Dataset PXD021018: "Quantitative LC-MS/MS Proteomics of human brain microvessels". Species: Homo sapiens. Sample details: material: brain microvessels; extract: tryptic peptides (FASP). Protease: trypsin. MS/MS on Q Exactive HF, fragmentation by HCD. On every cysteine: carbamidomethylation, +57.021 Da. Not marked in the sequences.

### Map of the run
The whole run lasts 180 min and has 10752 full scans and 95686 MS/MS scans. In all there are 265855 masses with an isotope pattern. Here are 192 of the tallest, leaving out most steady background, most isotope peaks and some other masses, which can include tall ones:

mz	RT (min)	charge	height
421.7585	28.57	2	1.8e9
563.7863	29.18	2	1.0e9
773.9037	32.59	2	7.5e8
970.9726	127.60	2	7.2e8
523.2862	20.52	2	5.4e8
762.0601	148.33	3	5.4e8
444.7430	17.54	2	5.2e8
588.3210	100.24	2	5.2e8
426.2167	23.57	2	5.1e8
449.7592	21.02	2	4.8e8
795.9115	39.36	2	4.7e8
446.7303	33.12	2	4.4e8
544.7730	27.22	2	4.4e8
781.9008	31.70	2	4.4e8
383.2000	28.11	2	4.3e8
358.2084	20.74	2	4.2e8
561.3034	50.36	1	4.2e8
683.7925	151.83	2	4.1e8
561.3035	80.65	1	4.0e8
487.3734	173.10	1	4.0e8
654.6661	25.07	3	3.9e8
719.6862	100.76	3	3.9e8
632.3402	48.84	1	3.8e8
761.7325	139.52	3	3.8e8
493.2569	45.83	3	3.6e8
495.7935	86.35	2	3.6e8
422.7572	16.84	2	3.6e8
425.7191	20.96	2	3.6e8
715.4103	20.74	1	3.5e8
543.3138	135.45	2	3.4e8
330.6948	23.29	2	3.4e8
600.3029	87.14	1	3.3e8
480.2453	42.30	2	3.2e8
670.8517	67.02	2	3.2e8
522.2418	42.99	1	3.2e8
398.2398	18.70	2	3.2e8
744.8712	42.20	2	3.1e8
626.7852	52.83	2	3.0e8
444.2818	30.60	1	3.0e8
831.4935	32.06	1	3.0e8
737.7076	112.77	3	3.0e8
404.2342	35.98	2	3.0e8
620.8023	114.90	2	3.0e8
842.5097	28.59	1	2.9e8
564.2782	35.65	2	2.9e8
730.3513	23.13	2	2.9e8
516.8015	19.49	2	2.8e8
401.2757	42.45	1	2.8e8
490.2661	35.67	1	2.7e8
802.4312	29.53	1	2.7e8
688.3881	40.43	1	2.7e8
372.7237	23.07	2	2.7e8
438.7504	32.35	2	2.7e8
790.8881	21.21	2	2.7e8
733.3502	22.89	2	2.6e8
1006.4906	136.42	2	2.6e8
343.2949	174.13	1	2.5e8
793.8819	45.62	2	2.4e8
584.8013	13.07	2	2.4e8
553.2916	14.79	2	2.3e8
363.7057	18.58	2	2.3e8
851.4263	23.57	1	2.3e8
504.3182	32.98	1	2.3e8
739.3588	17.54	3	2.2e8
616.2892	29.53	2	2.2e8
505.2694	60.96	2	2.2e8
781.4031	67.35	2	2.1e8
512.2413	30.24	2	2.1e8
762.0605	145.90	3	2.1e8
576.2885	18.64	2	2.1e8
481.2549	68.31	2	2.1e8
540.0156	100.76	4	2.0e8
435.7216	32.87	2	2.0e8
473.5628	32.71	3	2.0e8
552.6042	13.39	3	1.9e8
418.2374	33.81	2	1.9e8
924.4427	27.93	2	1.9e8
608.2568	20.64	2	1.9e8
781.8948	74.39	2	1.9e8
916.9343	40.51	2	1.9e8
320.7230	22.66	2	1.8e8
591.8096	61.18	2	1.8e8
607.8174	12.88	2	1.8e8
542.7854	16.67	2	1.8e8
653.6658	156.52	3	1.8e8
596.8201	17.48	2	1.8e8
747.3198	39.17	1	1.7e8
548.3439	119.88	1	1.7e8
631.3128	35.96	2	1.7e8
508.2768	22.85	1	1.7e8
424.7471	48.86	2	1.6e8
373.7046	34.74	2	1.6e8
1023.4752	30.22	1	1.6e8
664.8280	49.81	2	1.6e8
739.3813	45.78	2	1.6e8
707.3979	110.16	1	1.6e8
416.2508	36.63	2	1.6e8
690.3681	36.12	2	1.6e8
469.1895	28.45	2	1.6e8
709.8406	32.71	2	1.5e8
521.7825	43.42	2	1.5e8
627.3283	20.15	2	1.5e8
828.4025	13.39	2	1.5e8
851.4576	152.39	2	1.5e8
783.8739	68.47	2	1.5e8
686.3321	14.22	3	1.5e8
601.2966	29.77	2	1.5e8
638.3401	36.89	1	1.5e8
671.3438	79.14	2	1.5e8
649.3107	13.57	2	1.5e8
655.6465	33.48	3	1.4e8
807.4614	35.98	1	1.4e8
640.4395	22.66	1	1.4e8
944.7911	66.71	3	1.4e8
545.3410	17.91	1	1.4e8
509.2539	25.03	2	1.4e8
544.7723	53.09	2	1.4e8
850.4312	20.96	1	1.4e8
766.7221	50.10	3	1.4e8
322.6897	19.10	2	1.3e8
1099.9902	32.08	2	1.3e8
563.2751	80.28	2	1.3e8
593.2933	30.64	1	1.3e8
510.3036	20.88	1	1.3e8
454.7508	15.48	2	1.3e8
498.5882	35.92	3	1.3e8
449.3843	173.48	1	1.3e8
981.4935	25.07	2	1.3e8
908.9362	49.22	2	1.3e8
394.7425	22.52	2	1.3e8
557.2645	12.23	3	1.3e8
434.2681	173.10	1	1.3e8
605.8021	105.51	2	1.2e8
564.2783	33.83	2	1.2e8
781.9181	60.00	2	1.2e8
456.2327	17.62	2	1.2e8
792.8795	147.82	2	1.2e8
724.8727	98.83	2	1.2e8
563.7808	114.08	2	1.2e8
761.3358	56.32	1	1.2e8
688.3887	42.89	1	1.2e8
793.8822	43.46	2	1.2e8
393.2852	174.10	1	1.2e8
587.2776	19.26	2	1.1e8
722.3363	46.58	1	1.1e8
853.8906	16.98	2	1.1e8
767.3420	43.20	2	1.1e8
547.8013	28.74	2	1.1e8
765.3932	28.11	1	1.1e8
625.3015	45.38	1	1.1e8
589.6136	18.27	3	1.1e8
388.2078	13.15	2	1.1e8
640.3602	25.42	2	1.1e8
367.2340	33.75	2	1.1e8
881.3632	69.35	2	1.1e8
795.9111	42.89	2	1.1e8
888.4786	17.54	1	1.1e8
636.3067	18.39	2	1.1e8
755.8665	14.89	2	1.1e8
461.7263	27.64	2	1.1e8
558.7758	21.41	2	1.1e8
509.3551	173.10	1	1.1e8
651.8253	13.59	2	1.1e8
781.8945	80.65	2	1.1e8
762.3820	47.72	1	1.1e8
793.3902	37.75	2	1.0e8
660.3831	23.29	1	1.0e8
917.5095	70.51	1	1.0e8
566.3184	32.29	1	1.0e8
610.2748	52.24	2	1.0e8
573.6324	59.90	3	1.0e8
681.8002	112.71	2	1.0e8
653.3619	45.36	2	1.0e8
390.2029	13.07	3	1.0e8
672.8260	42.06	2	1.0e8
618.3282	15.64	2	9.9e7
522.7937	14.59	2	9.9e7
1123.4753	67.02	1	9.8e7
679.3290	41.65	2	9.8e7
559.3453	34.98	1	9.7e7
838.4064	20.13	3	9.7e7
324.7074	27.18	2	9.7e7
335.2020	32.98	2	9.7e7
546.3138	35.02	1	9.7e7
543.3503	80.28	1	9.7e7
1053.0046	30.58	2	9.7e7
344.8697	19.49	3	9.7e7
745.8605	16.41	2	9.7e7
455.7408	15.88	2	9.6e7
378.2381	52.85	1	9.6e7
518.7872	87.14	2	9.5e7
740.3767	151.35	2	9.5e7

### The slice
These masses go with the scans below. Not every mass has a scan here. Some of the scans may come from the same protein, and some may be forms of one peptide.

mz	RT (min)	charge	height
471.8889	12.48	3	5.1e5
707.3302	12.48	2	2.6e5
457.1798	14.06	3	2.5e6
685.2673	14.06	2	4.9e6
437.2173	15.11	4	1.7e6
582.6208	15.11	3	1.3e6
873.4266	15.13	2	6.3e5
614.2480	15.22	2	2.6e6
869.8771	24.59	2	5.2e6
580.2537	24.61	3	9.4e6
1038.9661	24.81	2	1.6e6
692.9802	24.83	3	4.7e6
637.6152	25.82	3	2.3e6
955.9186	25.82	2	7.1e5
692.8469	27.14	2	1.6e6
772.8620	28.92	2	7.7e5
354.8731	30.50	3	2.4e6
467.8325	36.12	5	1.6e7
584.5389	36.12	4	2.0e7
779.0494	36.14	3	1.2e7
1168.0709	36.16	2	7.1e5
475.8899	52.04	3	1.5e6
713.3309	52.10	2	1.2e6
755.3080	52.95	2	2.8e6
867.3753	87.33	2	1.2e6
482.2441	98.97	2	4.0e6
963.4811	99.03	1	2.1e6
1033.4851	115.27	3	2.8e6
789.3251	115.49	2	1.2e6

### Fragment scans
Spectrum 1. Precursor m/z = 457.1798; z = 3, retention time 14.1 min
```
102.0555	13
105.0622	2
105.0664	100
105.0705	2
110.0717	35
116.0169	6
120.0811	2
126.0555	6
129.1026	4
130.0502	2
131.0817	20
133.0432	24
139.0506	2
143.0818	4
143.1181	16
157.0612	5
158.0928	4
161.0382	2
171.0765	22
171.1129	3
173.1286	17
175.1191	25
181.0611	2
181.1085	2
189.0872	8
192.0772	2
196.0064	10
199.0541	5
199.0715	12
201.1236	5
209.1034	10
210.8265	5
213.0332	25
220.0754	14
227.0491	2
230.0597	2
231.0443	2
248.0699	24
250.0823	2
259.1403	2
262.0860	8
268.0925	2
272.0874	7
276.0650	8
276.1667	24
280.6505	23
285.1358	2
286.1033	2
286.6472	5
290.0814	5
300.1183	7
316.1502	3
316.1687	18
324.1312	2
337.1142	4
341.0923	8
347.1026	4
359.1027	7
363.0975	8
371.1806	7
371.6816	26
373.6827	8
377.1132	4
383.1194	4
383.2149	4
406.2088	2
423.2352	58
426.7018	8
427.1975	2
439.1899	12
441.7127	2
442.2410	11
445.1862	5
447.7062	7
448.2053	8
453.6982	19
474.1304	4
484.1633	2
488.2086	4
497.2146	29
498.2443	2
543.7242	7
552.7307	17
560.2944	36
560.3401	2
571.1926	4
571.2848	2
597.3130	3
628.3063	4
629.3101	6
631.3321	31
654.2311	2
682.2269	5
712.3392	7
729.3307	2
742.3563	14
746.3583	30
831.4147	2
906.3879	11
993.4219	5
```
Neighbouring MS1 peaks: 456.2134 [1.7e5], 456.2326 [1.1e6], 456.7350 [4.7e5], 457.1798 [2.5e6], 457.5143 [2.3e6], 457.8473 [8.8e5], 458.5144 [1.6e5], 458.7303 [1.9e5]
Proposed sequence: SCESCDAHFTR
ID confidence: confident, 99%
Lower-ranked matches: none
From: Basement membrane-specific heparan sulfate proteoglycan core protein (HSPG2, P98160)
Fragment assignments: 102.06 immonium E; 110.07 immonium H; 120.08 immonium F; 133.04 immonium C(cam); 158.09 y1-NH3; 175.12 y1; 181.11 int AH-CO; 209.10 int AH; 220.08 a2; 230.06 b2-H2O; 248.07 b2; 259.14 y2-NH3; 262.09 int CE-CO; 276.07 int CD; 276.17 y2; 280.65 y4^2; 285.14 int HF; 290.08 int CE; 316.17 y5^2; 324.13 int DAH; 347.10 int CDA; 359.10 b3-H2O; 363.10 int SCD; 373.68 y6^2; 377.11 b3; 406.21 y3-NH3; 423.24 y3; 445.19 y7-NH3^2; 453.70 y7^2; 484.16 int CDAH; 488.21 y8-H2O^2; 497.21 y8^2; 552.73 y9-H2O^2; 560.29 y4; 631.33 y5; 729.33 y6-NH3; 746.36 y6; 906.39 y7; 993.42 y8

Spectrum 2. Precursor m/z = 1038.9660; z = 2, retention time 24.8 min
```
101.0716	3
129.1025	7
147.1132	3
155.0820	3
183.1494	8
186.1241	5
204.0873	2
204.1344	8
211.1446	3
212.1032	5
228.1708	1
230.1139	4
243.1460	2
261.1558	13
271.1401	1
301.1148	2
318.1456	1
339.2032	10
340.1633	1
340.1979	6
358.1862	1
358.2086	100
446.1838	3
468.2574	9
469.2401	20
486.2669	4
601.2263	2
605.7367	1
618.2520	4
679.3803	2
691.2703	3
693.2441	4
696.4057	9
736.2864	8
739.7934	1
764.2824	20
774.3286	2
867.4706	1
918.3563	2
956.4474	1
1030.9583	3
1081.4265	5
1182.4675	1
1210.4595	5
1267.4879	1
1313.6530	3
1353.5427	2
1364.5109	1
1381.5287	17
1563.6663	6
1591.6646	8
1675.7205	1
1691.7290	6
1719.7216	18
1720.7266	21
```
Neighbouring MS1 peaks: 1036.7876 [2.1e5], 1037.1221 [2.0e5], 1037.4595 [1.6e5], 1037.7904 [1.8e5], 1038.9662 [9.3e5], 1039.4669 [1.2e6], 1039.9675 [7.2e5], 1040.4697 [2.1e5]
Proposed sequence: RCESCAPGYEGNPIQPGGK
ID confidence: confident, 99%
Lower-ranked matches: none
From: Basement membrane-specific heparan sulfate proteoglycan core protein (HSPG2, P98160)
Fragment assignments: 101.07 immonium Q; 129.10 y1-H2O; 147.11 y1; 155.08 int PG; 183.15 int PI-CO; 186.12 y2-H2O; 204.13 y2; 211.14 int PI; 212.10 int NP; 243.15 y3-H2O; 261.16 y3; 301.11 int EGN; 318.15 int PGY; 339.20 int PIQ; 340.16 int QPGG; 340.20 y4-H2O; 358.21 y4; 446.18 b3; 469.24 y5-NH3; 486.27 y5; 605.74 b10^2; 618.25 int PGYEGN; 679.38 y7-NH3; 691.27 b12^2; 693.24 b5; 696.41 y7; 736.29 a6; 739.79 b13^2; 764.28 b6; 867.47 y9; 918.36 b8; 1081.43 b9; 1182.47 a10; 1210.46 b10; 1267.49 b11; 1313.65 y13; 1364.51 b12-NH3; 1381.53 b12; 1563.67 a14; 1591.66 b14; 1691.73 a15; 1719.72 b15; 1720.73 b15+i

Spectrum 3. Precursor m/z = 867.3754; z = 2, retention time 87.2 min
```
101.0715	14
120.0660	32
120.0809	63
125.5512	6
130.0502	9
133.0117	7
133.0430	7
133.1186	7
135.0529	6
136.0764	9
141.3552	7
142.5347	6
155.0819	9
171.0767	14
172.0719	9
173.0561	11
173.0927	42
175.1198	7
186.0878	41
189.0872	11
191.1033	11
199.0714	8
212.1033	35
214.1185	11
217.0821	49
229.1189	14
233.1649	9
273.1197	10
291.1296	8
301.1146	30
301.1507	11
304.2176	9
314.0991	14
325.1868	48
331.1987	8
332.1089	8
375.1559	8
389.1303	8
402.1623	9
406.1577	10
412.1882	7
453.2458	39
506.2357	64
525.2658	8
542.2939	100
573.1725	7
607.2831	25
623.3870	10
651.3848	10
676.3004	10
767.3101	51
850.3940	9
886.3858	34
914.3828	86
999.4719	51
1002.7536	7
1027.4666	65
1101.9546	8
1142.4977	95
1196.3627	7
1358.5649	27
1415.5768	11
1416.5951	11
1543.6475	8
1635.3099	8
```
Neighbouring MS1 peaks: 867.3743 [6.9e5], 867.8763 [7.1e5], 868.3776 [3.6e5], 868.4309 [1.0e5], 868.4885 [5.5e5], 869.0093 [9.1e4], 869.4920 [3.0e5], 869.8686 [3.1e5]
Proposed sequence: RFSDTCFLDTDGQAT
ID confidence: confident, 99%
Lower-ranked matches: none
From: Basement membrane-specific heparan sulfate proteoglycan core protein (HSPG2, P98160)
Fragment assignments: 101.07 immonium Q; 120.07 y1; 120.08 immonium F; 133.04 immonium C(cam); 173.06 int DG; 173.09 y2-H2O; 186.09 int GQ; 189.09 int DT-CO; 191.10 y2; 199.07 int DT-H2O; 217.08 int DT; 229.12 int LD; 301.11 int DGQ; 301.15 y3-H2O; 314.10 int DTD-H2O; 332.11 int DTD; 389.13 int DTDG; 402.16 int TDGQ; 506.24 b4; 607.28 b5; 767.31 b6; 886.39 a7; 914.38 b7; 999.47 a8; 1027.47 b8; 1142.50 b9; 1358.56 b11; 1415.58 b12; 1543.65 b13

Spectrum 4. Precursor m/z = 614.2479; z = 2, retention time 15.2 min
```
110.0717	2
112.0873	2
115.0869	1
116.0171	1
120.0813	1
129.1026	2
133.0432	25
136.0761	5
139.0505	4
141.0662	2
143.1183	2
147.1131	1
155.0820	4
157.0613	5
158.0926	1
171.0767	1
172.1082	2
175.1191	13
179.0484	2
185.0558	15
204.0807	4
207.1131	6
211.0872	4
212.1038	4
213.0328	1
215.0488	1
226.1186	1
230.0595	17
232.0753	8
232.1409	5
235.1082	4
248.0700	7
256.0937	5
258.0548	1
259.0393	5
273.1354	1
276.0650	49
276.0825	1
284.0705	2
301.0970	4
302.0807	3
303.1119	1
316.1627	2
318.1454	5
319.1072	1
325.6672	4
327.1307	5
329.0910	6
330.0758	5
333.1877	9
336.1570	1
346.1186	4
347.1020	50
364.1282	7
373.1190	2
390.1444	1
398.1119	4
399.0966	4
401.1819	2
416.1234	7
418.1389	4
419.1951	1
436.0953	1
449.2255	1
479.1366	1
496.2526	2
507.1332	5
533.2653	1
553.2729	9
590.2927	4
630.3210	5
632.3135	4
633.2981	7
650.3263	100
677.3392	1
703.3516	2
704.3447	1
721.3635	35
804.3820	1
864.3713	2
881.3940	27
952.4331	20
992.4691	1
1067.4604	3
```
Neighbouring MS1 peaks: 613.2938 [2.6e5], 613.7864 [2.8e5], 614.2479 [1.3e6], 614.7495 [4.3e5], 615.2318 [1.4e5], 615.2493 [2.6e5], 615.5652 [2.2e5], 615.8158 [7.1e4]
Proposed sequence: CDACAPGYTGR
ID confidence: confident, 99%
Lower-ranked matches: none
From: Basement membrane-specific heparan sulfate proteoglycan core protein (HSPG2, P98160)
Fragment assignments: 112.09 immonium R-NH3; 133.04 a1; 136.08 immonium Y; 155.08 int PG; 158.09 y1-NH3; 175.12 y1; 204.08 int AC-CO; 226.12 int APG; 232.08 int AC; 232.14 y2; 248.07 a2; 258.05 b2-H2O; 276.07 b2; 303.11 int ACA; 316.16 y3-NH3; 318.15 int PGY; 319.11 a3; 325.67 y6^2; 329.09 b3-H2O; 333.19 y3; 347.10 b3; 418.14 int DACA; 419.20 int PGYT; 479.14 a4; 496.25 y4; 507.13 b4; 553.27 y5; 632.31 y6-H2O; 633.30 y6-NH3; 650.33 y6; 703.35 y7-H2O; 721.36 y7; 864.37 y8-NH3; 881.39 y8; 952.43 y9; 1067.46 y10

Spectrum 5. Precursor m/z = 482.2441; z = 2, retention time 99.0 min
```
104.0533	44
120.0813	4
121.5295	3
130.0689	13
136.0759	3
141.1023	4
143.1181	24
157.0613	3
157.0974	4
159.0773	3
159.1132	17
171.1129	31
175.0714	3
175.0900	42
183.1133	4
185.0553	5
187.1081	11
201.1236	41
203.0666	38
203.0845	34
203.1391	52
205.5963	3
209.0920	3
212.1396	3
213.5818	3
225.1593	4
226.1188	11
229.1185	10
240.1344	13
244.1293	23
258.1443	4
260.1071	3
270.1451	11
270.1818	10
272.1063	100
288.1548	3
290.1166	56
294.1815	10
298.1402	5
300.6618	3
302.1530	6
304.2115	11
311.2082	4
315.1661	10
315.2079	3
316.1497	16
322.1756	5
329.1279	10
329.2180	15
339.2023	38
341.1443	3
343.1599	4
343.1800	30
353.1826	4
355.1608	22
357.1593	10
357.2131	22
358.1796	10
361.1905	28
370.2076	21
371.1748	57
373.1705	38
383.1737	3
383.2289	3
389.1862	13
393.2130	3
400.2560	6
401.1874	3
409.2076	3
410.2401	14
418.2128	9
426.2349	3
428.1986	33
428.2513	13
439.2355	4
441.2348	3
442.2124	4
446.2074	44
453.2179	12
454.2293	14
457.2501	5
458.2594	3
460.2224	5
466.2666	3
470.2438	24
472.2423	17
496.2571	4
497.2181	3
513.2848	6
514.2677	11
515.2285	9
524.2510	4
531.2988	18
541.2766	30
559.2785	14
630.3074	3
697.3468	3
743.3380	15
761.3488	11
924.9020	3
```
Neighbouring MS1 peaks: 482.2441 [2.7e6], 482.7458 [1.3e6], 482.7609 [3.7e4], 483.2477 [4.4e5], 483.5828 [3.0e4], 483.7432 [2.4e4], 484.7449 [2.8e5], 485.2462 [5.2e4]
Proposed sequence: MASVGLSDIA
ID confidence: confident, 98%
Lower-ranked matches: none
From: Basement membrane-specific heparan sulfate proteoglycan core protein (HSPG2, P98160)
Fragment assignments: 104.05 immonium M; 175.09 a2; 203.08 b2; 203.14 y2; 226.12 int SVG-H2O; 240.13 int ASV-H2O; 244.13 int SVG; 258.14 int ASV; 270.18 int VGL; 272.11 b3-H2O; 290.12 b3; 298.14 int LSD-H2O; 315.17 int ASVG; 316.15 int LSD; 357.21 int SVGL; 361.19 a4; 371.17 b4-H2O; 373.17 int GLSD; 389.19 b4; 418.21 a5; 428.20 b5-H2O; 446.21 b5; 541.28 b6-H2O; 743.34 b8-H2O; 761.35 b8

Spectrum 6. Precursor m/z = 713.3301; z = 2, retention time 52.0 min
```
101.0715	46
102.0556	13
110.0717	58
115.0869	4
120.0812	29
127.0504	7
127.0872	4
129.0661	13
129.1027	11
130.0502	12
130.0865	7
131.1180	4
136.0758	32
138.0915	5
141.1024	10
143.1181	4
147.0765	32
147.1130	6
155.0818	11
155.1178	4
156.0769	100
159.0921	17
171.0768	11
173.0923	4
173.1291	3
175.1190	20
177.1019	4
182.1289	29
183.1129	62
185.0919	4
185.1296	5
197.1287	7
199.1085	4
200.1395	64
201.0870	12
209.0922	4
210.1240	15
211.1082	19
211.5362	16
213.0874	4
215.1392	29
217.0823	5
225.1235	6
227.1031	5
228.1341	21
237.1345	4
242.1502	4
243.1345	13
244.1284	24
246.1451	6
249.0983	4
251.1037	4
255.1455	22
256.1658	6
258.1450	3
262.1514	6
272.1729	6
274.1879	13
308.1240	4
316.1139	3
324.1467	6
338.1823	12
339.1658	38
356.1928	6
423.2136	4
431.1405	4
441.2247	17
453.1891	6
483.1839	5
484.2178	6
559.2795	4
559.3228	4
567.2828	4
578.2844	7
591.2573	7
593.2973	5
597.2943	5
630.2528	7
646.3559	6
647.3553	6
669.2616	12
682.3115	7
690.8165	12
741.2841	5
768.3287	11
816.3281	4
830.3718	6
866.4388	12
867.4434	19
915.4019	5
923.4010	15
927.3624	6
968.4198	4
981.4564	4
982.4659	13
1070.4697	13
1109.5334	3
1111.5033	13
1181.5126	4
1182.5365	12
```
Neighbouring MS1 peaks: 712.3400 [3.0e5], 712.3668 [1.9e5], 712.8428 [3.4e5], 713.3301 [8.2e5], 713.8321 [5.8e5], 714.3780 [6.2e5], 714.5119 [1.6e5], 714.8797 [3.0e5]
Proposed sequence: QVQFSEEHWVH
ID confidence: confident, 99%
Lower-ranked matches: none
From: Basement membrane-specific heparan sulfate proteoglycan core protein (HSPG2, P98160)
Fragment assignments: 101.07 a1; 102.06 immonium E; 110.07 immonium H; 120.08 immonium F; 156.08 y1; 159.09 immonium W; 200.14 a2; 210.12 b2-H2O; 211.11 b2-NH3; 217.08 int SE; 228.13 b2; 237.13 y2-H2O; 255.15 y2; 324.15 int HW; 338.18 b3-H2O; 339.17 b3-NH3; 356.19 b3; 423.21 y3-H2O; 441.22 y3; 453.19 int EHW; 483.18 int SEEH; 484.22 b8-H2O^2; 578.28 y4; 591.26 y9-NH3^2; 830.37 b7-H2O; 923.40 y7; 968.42 b8-NH3; 1070.47 y8; 1181.51 y9-NH3

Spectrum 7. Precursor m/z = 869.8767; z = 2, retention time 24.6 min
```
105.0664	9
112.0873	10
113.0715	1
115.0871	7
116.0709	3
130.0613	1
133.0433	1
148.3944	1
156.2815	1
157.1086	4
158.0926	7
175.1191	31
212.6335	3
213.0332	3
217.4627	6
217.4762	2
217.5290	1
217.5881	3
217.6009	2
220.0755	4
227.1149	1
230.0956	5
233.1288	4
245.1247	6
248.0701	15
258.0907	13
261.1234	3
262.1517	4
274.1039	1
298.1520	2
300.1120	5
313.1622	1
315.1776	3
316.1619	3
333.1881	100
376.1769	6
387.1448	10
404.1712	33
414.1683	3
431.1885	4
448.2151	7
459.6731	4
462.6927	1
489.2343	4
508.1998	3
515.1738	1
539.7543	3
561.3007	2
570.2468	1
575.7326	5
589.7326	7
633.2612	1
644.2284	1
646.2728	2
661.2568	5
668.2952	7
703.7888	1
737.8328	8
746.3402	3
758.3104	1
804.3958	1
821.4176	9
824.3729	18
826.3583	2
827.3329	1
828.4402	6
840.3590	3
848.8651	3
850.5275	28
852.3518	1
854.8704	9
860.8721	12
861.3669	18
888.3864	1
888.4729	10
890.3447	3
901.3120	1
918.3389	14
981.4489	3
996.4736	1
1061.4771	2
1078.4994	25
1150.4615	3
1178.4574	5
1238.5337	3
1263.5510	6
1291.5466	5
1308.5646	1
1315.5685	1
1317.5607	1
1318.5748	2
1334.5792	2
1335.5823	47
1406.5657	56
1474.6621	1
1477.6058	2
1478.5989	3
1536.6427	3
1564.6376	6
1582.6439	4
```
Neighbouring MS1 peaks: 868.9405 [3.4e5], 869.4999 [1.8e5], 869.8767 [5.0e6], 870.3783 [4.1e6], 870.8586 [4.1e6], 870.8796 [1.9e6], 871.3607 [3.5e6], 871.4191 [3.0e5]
Proposed sequence: SCRPCPCPYIDASR
ID confidence: confident, 99%
Lower-ranked matches: none
From: Basement membrane-specific heparan sulfate proteoglycan core protein (HSPG2, P98160)
Fragment assignments: 112.09 immonium R-NH3; 133.04 immonium C(cam); 157.11 y1-H2O; 158.09 y1-NH3; 175.12 y1; 220.08 a2; 230.10 int PC-CO; 233.13 int PY-CO; 245.12 y2-NH3; 248.07 b2; 258.09 int PC; 261.12 int PY; 262.15 y2; 274.10 int DAS; 315.18 y3-H2O; 316.16 y3-NH3; 333.19 y3; 376.18 a3; 387.14 b3-NH3; 404.17 b3; 431.19 y4-NH3; 448.22 y4; 459.67 b7^2; 489.23 int PYID; 508.20 b8^2; 515.17 int PCPC; 539.75 y9^2; 561.30 y5; 589.73 b9^2; 633.26 a5; 644.23 b5-NH3; 646.27 b10^2; 661.26 b5; 668.30 y11^2; 703.79 b11^2; 737.83 y12-NH3^2; 746.34 y12^2; 758.31 b6; 804.40 y7-NH3; 821.42 y7; 826.36 y13^2; 860.87 precursor-H2O^2; 861.37 precursor-NH3^2; 890.34 a7; 901.31 b7-NH3; 918.34 b7; 981.45 y8; 1061.48 y9-NH3; 1078.50 y9; 1150.46 a9; 1178.46 b9; 1238.53 y10; 1263.55 a10; 1291.55 b10; 1335.58 y11; 1406.57 b11; 1474.66 y12-NH3; 1477.61 b12; 1478.60 b12+i; 1536.64 a13; 1564.64 b13

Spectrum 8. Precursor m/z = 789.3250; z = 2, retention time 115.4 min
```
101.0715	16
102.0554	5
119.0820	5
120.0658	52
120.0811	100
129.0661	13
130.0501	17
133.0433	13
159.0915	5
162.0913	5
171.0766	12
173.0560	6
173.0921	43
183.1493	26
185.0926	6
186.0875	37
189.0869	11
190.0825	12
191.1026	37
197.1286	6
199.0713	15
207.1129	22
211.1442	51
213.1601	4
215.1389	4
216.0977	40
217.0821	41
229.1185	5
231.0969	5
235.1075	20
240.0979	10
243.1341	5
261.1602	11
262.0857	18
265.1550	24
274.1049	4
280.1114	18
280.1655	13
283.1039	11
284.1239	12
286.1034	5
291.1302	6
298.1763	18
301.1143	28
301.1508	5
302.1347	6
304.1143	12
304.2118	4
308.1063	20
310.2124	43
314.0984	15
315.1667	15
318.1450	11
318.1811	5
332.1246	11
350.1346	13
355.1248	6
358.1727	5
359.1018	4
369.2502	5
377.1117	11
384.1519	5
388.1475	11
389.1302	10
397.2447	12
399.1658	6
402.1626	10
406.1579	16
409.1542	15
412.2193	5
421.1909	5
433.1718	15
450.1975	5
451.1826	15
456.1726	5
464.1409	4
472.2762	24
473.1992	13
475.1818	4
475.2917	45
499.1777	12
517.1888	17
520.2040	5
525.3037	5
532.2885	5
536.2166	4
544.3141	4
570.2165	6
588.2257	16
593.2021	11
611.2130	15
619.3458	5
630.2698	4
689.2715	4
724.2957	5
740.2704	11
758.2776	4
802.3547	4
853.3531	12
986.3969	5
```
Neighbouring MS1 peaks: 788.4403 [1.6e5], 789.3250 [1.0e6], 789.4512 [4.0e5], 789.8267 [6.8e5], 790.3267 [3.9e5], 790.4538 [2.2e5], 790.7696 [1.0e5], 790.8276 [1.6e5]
Against scan 3, this peptide measures about 156.10 Da lighter. Recurring here: scan 3's y1 and y2. Shifted by that mass: that scan's b4 to 350.13 (b3 here), b5 to 451.18 (b4 here), b6 to 611.21 (b5 here), b7 to 758.28 (b6 here), b9 to 986.40 (b8 here).
Proposed sequence: FSDTCFLDTDGQAT
ID confidence: confident, 99%
Lower-ranked matches: none
From: Basement membrane-specific heparan sulfate proteoglycan core protein (HSPG2, P98160)
Fragment assignments: 101.07 immonium Q; 102.06 y1-H2O; 120.07 y1; 120.08 immonium F; 133.04 immonium C(cam); 173.09 y2-H2O; 191.10 y2; 207.11 a2; 235.11 b2; 274.10 int TDG; 286.10 int SDT-H2O; 301.11 int DGQ; 301.15 y3-H2O; 302.13 y3-NH3; 304.11 int SDT; 332.12 b3-H2O; 350.13 b3; 358.17 y4-H2O; 359.10 int DTC-H2O; 377.11 int DTC; 389.13 int DTDG; 402.16 int TDGQ; 409.15 int TCF; 421.19 int CFL; 433.17 b4-H2O; 451.18 b4; 464.14 int SDTC; 473.20 y5-H2O; 536.22 int CFLD; 593.20 b5-H2O; 611.21 b5; 689.27 y7-H2O; 740.27 b6-H2O; 758.28 b6; 802.35 y8-H2O; 853.35 b7-H2O; 986.40 b8

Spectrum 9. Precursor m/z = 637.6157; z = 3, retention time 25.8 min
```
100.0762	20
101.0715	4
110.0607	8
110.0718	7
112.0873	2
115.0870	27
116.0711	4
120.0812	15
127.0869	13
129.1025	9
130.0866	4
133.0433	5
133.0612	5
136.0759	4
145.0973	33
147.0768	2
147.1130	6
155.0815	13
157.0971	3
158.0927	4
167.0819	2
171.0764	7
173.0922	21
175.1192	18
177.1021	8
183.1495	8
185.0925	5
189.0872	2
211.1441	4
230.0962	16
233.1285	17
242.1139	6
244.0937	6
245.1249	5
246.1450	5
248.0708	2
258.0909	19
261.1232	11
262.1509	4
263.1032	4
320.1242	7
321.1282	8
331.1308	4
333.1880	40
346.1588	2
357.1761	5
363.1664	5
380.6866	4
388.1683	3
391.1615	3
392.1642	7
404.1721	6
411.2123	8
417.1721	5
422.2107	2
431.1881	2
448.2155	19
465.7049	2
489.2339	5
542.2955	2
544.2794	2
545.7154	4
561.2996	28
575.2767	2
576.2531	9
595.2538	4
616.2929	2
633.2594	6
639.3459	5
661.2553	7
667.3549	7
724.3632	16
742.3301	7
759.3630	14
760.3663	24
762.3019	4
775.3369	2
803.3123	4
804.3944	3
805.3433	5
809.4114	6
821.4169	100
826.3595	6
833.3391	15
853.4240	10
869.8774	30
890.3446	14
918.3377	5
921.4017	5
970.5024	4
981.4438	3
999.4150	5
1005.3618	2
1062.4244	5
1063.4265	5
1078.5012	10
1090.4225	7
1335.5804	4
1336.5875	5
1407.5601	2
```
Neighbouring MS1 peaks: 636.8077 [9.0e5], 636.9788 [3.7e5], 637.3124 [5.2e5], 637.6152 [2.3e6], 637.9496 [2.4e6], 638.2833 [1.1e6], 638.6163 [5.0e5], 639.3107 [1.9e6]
Compared with scan 7, the neutral mass is about 172.09 Da heavier. Shared peaks include scan 7's y3, y4, y5, y7, y8, y9, y11 and y13^2. Moved by the same mass, divided by the ion's charge: scan 7's b3 to 576.25 (b5 here), b5 to 833.34 (b7 here), b7 to 1090.42 (b9 here), b7^2 to 545.72 (b9^2 here).
Proposed sequence: ATSCRPCPCPYIDASR
ID confidence: confident, 99%
Lower-ranked matches: none
From: Basement membrane-specific heparan sulfate proteoglycan core protein (HSPG2, P98160)
Fragment assignments: 112.09 immonium R-NH3; 133.04 immonium C(cam); 136.08 immonium Y; 145.10 a2; 155.08 b2-H2O; 158.09 y1-NH3; 171.08 int TS-H2O; 173.09 b2; 175.12 y1; 189.09 int TS; 230.10 int PC-CO; 233.13 int PY-CO; 242.11 b3-H2O; 245.12 y2-NH3; 248.07 int SC; 258.09 int PC; 261.12 int PY; 262.15 y2; 333.19 y3; 404.17 int SCR; 411.21 y7^2; 417.17 b7^2; 431.19 y4-NH3; 448.22 y4; 465.70 b8^2; 489.23 int PYID; 545.72 b9^2; 561.30 y5; 576.25 b5; 724.36 y6; 804.39 y7-NH3; 805.34 a7; 821.42 y7; 826.36 y13^2; 833.34 b7; 869.88 y14^2; 981.44 y8; 1062.42 a9; 1063.43 a9+i; 1078.50 y9; 1090.42 b9; 1335.58 y11; 1336.59 y11+i

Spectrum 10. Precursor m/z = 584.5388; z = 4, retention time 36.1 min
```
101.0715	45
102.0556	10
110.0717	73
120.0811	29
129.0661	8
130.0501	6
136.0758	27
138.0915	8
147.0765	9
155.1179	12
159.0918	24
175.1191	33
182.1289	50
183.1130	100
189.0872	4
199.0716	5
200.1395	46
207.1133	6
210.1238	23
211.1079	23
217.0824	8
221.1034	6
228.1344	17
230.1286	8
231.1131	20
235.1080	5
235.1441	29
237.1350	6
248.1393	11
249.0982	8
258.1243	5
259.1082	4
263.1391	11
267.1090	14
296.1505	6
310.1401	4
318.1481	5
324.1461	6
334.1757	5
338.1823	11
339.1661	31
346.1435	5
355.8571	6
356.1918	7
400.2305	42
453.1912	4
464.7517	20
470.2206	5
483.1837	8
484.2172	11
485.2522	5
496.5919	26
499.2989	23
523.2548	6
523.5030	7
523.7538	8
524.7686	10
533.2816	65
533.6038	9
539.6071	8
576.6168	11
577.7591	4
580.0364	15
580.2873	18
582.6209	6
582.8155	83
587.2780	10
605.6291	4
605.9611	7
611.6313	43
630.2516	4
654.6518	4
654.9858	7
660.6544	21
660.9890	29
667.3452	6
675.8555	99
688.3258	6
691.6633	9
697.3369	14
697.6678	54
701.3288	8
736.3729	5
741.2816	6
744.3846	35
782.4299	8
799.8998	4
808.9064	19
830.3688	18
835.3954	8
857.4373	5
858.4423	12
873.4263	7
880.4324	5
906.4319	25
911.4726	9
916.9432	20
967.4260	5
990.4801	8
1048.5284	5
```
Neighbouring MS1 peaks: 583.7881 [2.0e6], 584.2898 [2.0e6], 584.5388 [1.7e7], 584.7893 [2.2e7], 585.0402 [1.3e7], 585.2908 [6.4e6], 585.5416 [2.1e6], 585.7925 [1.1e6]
Proposed sequence: QVQFSEEHWVHESGRPVQR
ID confidence: confident, 99%
Lower-ranked matches: none
From: Basement membrane-specific heparan sulfate proteoglycan core protein (HSPG2, P98160)
Fragment assignments: 101.07 a1; 102.06 immonium E; 110.07 immonium H; 120.08 immonium F; 159.09 immonium W; 175.12 y1; 189.09 int SE-CO; 199.07 int SE-H2O; 200.14 a2; 207.11 int FS-CO; 210.12 b2-H2O; 211.11 b2-NH3; 217.08 int SE; 228.13 b2; 235.11 int FS; 237.14 int VH; 249.10 int EH-H2O; 267.11 int EH; 296.15 int HW-CO; 324.15 int HW; 338.18 b3-H2O; 339.17 b3-NH3; 355.86 y9^3; 356.19 b3; 400.23 y7^2; 453.19 int EHW; 464.75 y8^2; 483.18 int SEEH; 484.22 b8-H2O^2; 485.25 b4-H2O; 496.59 y12^3; 499.30 y4; 524.77 y9-NH3^2; 533.28 y9^2; 539.61 y13^3; 580.04 precursor-H2O^4; 580.29 precursor-NH3^4; 582.62 y14^3; 582.82 y10^2; 611.63 y15^3; 660.65 y16^3; 660.99 y16^3+i; 667.35 y11-NH3^2; 675.86 y11^2; 701.33 b6-H2O; 744.38 y12^2; 782.43 y7-NH3; 799.90 y13-H2O^2; 808.91 y13^2; 830.37 b7-H2O; 873.43 y14^2; 911.47 y8-NH3; 916.94 y15^2; 967.43 b8-H2O; 990.48 y16^2; 1048.53 y9-NH3

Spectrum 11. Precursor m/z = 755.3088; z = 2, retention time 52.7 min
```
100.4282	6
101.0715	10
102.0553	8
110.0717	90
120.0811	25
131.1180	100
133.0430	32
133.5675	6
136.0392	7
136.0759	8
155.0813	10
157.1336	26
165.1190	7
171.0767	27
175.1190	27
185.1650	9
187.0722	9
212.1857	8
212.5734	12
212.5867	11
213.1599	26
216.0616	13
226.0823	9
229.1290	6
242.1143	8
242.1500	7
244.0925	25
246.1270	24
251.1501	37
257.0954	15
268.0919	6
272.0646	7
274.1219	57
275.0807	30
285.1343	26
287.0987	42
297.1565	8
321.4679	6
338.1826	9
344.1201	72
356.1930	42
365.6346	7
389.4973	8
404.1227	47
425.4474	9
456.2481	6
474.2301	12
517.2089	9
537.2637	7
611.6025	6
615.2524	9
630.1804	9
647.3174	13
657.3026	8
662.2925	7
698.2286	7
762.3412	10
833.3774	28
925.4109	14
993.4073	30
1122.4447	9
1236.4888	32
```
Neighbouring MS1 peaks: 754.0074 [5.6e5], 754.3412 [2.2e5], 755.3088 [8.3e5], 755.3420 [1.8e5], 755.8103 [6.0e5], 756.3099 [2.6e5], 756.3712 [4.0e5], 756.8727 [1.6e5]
Proposed sequence: LCNECADGSFHLS
ID confidence: confident, 99%
Lower-ranked matches: none
From: Basement membrane-specific heparan sulfate proteoglycan core protein (HSPG2, P98160)
Fragment assignments: 102.06 immonium E; 110.07 immonium H; 120.08 immonium F; 133.04 immonium C(cam); 244.09 int ADG; 246.13 a2; 274.12 b2; 338.18 y3-H2O; 356.19 y3; 404.12 int CNE; 517.21 b4; 647.32 y6; 762.34 y7; 833.38 y8; 993.41 y9; 1122.44 y10; 1236.49 y11

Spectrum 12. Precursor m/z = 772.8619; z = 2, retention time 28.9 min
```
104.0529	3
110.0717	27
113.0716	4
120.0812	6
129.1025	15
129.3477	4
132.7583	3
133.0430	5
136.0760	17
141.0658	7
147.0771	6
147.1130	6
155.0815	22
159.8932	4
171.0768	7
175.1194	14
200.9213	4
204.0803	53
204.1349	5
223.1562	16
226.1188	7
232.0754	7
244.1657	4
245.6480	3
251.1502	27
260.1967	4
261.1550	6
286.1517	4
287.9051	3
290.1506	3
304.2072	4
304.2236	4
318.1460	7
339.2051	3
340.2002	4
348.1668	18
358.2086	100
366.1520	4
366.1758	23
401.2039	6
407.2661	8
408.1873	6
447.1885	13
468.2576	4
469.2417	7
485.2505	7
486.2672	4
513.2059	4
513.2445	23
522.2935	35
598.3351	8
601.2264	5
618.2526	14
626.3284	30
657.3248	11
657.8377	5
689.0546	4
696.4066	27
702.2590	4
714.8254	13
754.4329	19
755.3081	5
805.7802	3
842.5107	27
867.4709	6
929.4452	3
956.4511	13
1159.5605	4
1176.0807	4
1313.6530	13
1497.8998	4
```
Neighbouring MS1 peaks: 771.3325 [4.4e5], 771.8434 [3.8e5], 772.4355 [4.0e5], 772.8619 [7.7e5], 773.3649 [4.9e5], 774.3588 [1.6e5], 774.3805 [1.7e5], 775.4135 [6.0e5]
Compared with scan 2, the neutral mass is about 532.21 Da lighter. Shared peaks include that scan's y1, y2, y3, y4, y5, y7, y9 and y13. Moved by the same mass: that scan's b6 to 232.08 (b2 here).
Proposed sequence: CAPGYEGNPIQPGGK
ID confidence: confident, 99%
Lower-ranked matches: none
From: Basement membrane-specific heparan sulfate proteoglycan core protein (HSPG2, P98160)
Fragment assignments: 129.10 y1-H2O; 133.04 a1; 136.08 immonium Y; 147.11 y1; 204.08 a2; 204.13 y2; 226.12 int APG; 232.08 b2; 261.16 y3; 318.15 int PGY; 339.21 int PIQ; 340.20 y4-H2O; 358.21 y4; 447.19 int PGYE; 469.24 y5-NH3; 486.27 y5; 618.25 int PGYEGN; 657.32 y13^2; 696.41 y7; 867.47 y9; 1313.65 y13

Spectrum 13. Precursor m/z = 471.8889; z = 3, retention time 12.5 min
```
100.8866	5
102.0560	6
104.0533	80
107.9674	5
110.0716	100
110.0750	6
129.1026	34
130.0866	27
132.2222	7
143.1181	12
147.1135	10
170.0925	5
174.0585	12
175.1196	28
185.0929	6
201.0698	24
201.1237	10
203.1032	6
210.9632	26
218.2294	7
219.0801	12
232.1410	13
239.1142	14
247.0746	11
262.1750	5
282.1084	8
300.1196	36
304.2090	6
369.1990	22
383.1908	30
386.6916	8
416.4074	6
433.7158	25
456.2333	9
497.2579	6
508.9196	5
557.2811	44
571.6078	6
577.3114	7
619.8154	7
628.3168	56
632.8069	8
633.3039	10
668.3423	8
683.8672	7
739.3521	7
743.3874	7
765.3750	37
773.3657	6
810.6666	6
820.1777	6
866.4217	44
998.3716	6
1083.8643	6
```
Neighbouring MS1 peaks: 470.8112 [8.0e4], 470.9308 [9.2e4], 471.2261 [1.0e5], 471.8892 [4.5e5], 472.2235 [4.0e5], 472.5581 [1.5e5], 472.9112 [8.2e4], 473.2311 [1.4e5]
Proposed sequence: MDTTVTHATSHGR
ID confidence: confident, 99%
Lower-ranked matches: none
From: Basement membrane-specific heparan sulfate proteoglycan core protein (HSPG2, P98160)
Fragment assignments: 104.05 immonium M; 110.07 immonium H; 175.12 y1; 185.09 int TT-H2O; 201.12 int TV; 203.10 int TT; 219.08 a2; 232.14 y2; 239.11 int TH; 247.07 b2; 369.20 y3; 383.19 y7^2; 433.72 y8^2; 456.23 y4; 557.28 y5; 628.32 y6; 632.81 y12-H2O^2; 633.30 y12-NH3^2; 765.38 y7; 866.42 y8

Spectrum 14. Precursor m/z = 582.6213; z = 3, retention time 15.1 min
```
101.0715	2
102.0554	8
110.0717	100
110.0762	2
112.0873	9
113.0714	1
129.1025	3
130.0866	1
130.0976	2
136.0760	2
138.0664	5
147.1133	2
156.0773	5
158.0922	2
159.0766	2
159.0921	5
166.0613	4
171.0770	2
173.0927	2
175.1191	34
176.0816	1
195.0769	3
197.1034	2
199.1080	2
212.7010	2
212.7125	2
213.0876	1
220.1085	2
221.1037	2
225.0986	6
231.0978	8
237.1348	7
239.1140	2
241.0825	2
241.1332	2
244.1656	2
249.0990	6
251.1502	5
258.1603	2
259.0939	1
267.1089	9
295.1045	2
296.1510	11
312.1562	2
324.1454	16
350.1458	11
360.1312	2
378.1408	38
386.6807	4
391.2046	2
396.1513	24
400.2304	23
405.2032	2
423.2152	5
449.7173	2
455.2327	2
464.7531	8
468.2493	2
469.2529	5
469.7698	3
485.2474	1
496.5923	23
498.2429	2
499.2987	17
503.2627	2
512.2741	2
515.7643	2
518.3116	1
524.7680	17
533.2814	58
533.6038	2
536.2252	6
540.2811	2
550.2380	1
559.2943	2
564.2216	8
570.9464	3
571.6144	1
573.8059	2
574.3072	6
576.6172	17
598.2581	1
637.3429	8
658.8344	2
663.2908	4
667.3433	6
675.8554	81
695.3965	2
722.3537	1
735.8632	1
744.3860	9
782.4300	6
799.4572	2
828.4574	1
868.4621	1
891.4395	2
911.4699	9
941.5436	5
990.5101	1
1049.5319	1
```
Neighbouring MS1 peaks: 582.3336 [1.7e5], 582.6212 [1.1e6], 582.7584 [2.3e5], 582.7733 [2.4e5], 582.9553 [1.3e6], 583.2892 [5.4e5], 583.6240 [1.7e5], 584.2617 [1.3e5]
Compared with scan 10, this peptide measures about 589.28 Da lighter. Shared peaks include scan 10's y1, y4, y7^2, y8^2, y9^2, y11^2, y12^2 and y12^3.
Proposed sequence: EEHWVHESGRPVQR
ID confidence: confident, 99%
Lower-ranked matches: none
From: Basement membrane-specific heparan sulfate proteoglycan core protein (HSPG2, P98160)
Fragment assignments: 101.07 immonium Q; 102.06 a1; 110.07 immonium H; 112.09 immonium R-NH3; 158.09 y1-NH3; 159.09 immonium W; 175.12 y1; 231.10 a2; 237.13 int VH; 239.11 int EH-CO; 241.08 b2-H2O; 249.10 int EH-H2O; 259.09 b2; 267.11 int EH; 296.15 int HW-CO; 324.15 int HW; 378.14 b3-H2O; 396.15 b3; 400.23 y7^2; 423.22 int HWV; 464.75 y8^2; 496.59 y12^3; 499.30 y4; 524.77 y9-NH3^2; 533.28 y9^2; 564.22 b4-H2O; 573.81 y10-H2O^2; 574.31 y10-NH3^2; 576.62 precursor-H2O^3; 663.29 b5-H2O; 667.34 y11-NH3^2; 675.86 y11^2; 695.40 y6-NH3; 744.39 y12^2; 782.43 y7-NH3; 799.46 y7; 911.47 y8-NH3

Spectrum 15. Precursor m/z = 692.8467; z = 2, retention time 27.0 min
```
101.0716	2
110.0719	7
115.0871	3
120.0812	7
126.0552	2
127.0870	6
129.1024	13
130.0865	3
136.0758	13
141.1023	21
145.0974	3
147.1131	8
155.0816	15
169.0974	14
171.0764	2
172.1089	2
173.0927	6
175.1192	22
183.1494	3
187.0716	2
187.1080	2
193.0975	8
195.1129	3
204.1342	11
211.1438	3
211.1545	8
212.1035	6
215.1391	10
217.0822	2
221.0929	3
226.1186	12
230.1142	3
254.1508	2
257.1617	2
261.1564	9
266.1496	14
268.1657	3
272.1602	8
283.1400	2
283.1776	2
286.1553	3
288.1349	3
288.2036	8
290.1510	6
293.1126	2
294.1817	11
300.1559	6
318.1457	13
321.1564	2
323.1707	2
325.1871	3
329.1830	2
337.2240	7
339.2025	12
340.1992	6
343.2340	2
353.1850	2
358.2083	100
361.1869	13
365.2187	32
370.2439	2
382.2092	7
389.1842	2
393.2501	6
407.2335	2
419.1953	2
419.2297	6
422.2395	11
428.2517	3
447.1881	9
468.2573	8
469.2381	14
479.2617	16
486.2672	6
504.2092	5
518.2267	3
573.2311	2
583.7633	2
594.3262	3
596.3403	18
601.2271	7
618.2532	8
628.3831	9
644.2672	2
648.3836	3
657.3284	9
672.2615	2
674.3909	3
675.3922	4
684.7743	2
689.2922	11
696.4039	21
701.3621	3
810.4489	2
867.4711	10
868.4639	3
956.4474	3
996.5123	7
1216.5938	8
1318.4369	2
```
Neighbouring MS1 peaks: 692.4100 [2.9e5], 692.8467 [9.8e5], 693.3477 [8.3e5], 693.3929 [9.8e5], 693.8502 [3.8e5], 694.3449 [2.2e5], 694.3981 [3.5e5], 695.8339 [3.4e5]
Compared with scan 12, this peptide measures about 160.03 Da lighter. Shared peaks include that scan's y1, y2, y3, y4, y5, y7, y9 and y13^2.
Proposed sequence: APGYEGNPIQPGGK
ID confidence: confident, 99%
Lower-ranked matches: none
From: Basement membrane-specific heparan sulfate proteoglycan core protein (HSPG2, P98160)
Fragment assignments: 101.07 immonium Q; 129.10 y1-H2O; 130.09 y1-NH3; 136.08 immonium Y; 141.10 a2; 147.11 y1; 169.10 b2; 187.11 y2-NH3; 204.13 y2; 212.10 int PGG; 226.12 b3; 261.16 y3; 283.14 int QPG; 318.15 int PGY; 325.19 int NPI; 339.20 int PIQ; 340.20 y4-H2O; 358.21 y4; 361.19 a4; 382.21 int GNPI; 389.18 b4; 447.19 int PGYE; 469.24 y5-NH3; 486.27 y5; 504.21 int PGYEG; 518.23 b5; 618.25 int PGYEGN; 657.33 y13^2; 672.26 b7-NH3; 689.29 b7; 696.40 y7; 810.45 y8; 867.47 y9; 996.51 y10; 1216.59 y12

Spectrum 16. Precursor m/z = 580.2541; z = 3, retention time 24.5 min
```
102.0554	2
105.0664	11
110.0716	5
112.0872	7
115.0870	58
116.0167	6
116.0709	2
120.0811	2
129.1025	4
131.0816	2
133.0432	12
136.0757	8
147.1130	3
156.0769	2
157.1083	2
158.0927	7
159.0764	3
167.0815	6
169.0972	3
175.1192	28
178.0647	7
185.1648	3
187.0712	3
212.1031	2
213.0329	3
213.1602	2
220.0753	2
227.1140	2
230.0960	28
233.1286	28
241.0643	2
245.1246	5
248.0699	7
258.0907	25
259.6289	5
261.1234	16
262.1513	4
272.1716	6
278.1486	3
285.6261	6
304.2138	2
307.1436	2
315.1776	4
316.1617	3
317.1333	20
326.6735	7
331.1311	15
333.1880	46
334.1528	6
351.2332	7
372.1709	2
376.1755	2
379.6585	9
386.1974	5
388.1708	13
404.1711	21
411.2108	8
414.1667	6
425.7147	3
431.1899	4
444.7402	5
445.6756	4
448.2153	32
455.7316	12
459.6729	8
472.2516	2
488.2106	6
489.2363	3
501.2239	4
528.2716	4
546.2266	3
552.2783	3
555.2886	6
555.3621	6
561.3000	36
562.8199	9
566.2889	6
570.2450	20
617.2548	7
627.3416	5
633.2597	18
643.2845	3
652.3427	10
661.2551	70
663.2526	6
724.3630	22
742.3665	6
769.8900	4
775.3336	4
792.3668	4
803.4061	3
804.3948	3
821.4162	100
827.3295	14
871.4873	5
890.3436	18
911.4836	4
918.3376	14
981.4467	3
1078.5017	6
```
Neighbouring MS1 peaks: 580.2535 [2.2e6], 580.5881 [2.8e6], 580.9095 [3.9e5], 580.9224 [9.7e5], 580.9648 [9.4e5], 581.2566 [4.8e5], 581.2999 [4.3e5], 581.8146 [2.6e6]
The same neutral mass as scan 7, in a different charge state and at about the same time. The peaks in common include that scan's y1, y2, y3, y4, y5, y7, y8 and y9.
Proposed sequence: SCRPCPCPYIDASR
ID confidence: confident, 99%
Lower-ranked matches: none
From: Basement membrane-specific heparan sulfate proteoglycan core protein (HSPG2, P98160)
Fragment assignments: 112.09 immonium R-NH3; 131.08 int AS-CO; 133.04 immonium C(cam); 136.08 immonium Y; 157.11 y1-H2O; 158.09 y1-NH3; 159.08 int AS; 175.12 y1; 187.07 int DA; 220.08 a2; 230.10 int PC-CO; 233.13 int PY-CO; 245.12 y2-NH3; 248.07 b2; 258.09 int PC; 261.12 int PY; 262.15 y2; 315.18 y3-H2O; 316.16 y3-NH3; 331.13 b5^2; 333.19 y3; 376.18 a3; 379.66 b6^2; 404.17 b3; 411.21 y7^2; 431.19 y4-NH3; 448.22 y4; 459.67 b7^2; 489.24 int PYID; 501.22 b4; 561.30 y5; 633.26 a5; 661.26 b5; 724.36 y6; 803.41 y7-H2O; 804.39 y7-NH3; 821.42 y7; 890.34 a7; 918.34 b7; 981.45 y8; 1078.50 y9

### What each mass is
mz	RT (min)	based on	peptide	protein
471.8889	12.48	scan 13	MDTTVTHATSHGR	HSPG2
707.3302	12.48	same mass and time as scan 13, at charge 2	MDTTVTHATSHGR	HSPG2
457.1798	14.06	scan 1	SCESCDAHFTR	HSPG2
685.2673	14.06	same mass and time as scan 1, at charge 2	SCESCDAHFTR	HSPG2
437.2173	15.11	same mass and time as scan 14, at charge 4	EEHWVHESGRPVQR	HSPG2
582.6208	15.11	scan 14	EEHWVHESGRPVQR	HSPG2
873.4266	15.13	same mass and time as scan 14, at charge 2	EEHWVHESGRPVQR	HSPG2
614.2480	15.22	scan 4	CDACAPGYTGR	HSPG2
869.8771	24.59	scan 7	SCRPCPCPYIDASR	HSPG2
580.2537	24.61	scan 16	SCRPCPCPYIDASR	HSPG2
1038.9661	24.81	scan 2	RCESCAPGYEGNPIQPGGK	HSPG2
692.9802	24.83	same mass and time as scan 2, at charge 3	RCESCAPGYEGNPIQPGGK	HSPG2
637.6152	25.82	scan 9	ATSCRPCPCPYIDASR	HSPG2
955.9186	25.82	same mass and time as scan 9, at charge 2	ATSCRPCPCPYIDASR	HSPG2
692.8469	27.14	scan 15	APGYEGNPIQPGGK	HSPG2
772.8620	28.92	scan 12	CAPGYEGNPIQPGGK	HSPG2
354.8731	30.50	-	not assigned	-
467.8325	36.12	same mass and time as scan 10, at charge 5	QVQFSEEHWVHESGRPVQR	HSPG2
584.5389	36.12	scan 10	QVQFSEEHWVHESGRPVQR	HSPG2
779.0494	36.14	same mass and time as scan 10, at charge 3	QVQFSEEHWVHESGRPVQR	HSPG2
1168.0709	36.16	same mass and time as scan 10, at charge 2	QVQFSEEHWVHESGRPVQR	HSPG2
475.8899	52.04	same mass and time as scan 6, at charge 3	QVQFSEEHWVH	HSPG2
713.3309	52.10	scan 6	QVQFSEEHWVH	HSPG2
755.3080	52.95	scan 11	LCNECADGSFHLS	HSPG2
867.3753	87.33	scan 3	RFSDTCFLDTDGQAT	HSPG2
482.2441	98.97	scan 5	MASVGLSDIA	HSPG2
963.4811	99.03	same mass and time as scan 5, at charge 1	MASVGLSDIA	HSPG2
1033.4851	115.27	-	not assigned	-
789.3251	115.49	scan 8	FSDTCFLDTDGQAT	HSPG2

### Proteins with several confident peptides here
- Scans 1, 2, 3, 4, 5, 6, 7, 8, 9, 10, 11, 12, 13, 14, 15 and 16: 15 peptides of Basement membrane-specific heparan sulfate proteoglycan core protein (HSPG2, P98160). These scans cover residues 661-679, 702-724, 741-751, 808-868 and 902-914 of its 4391 residues.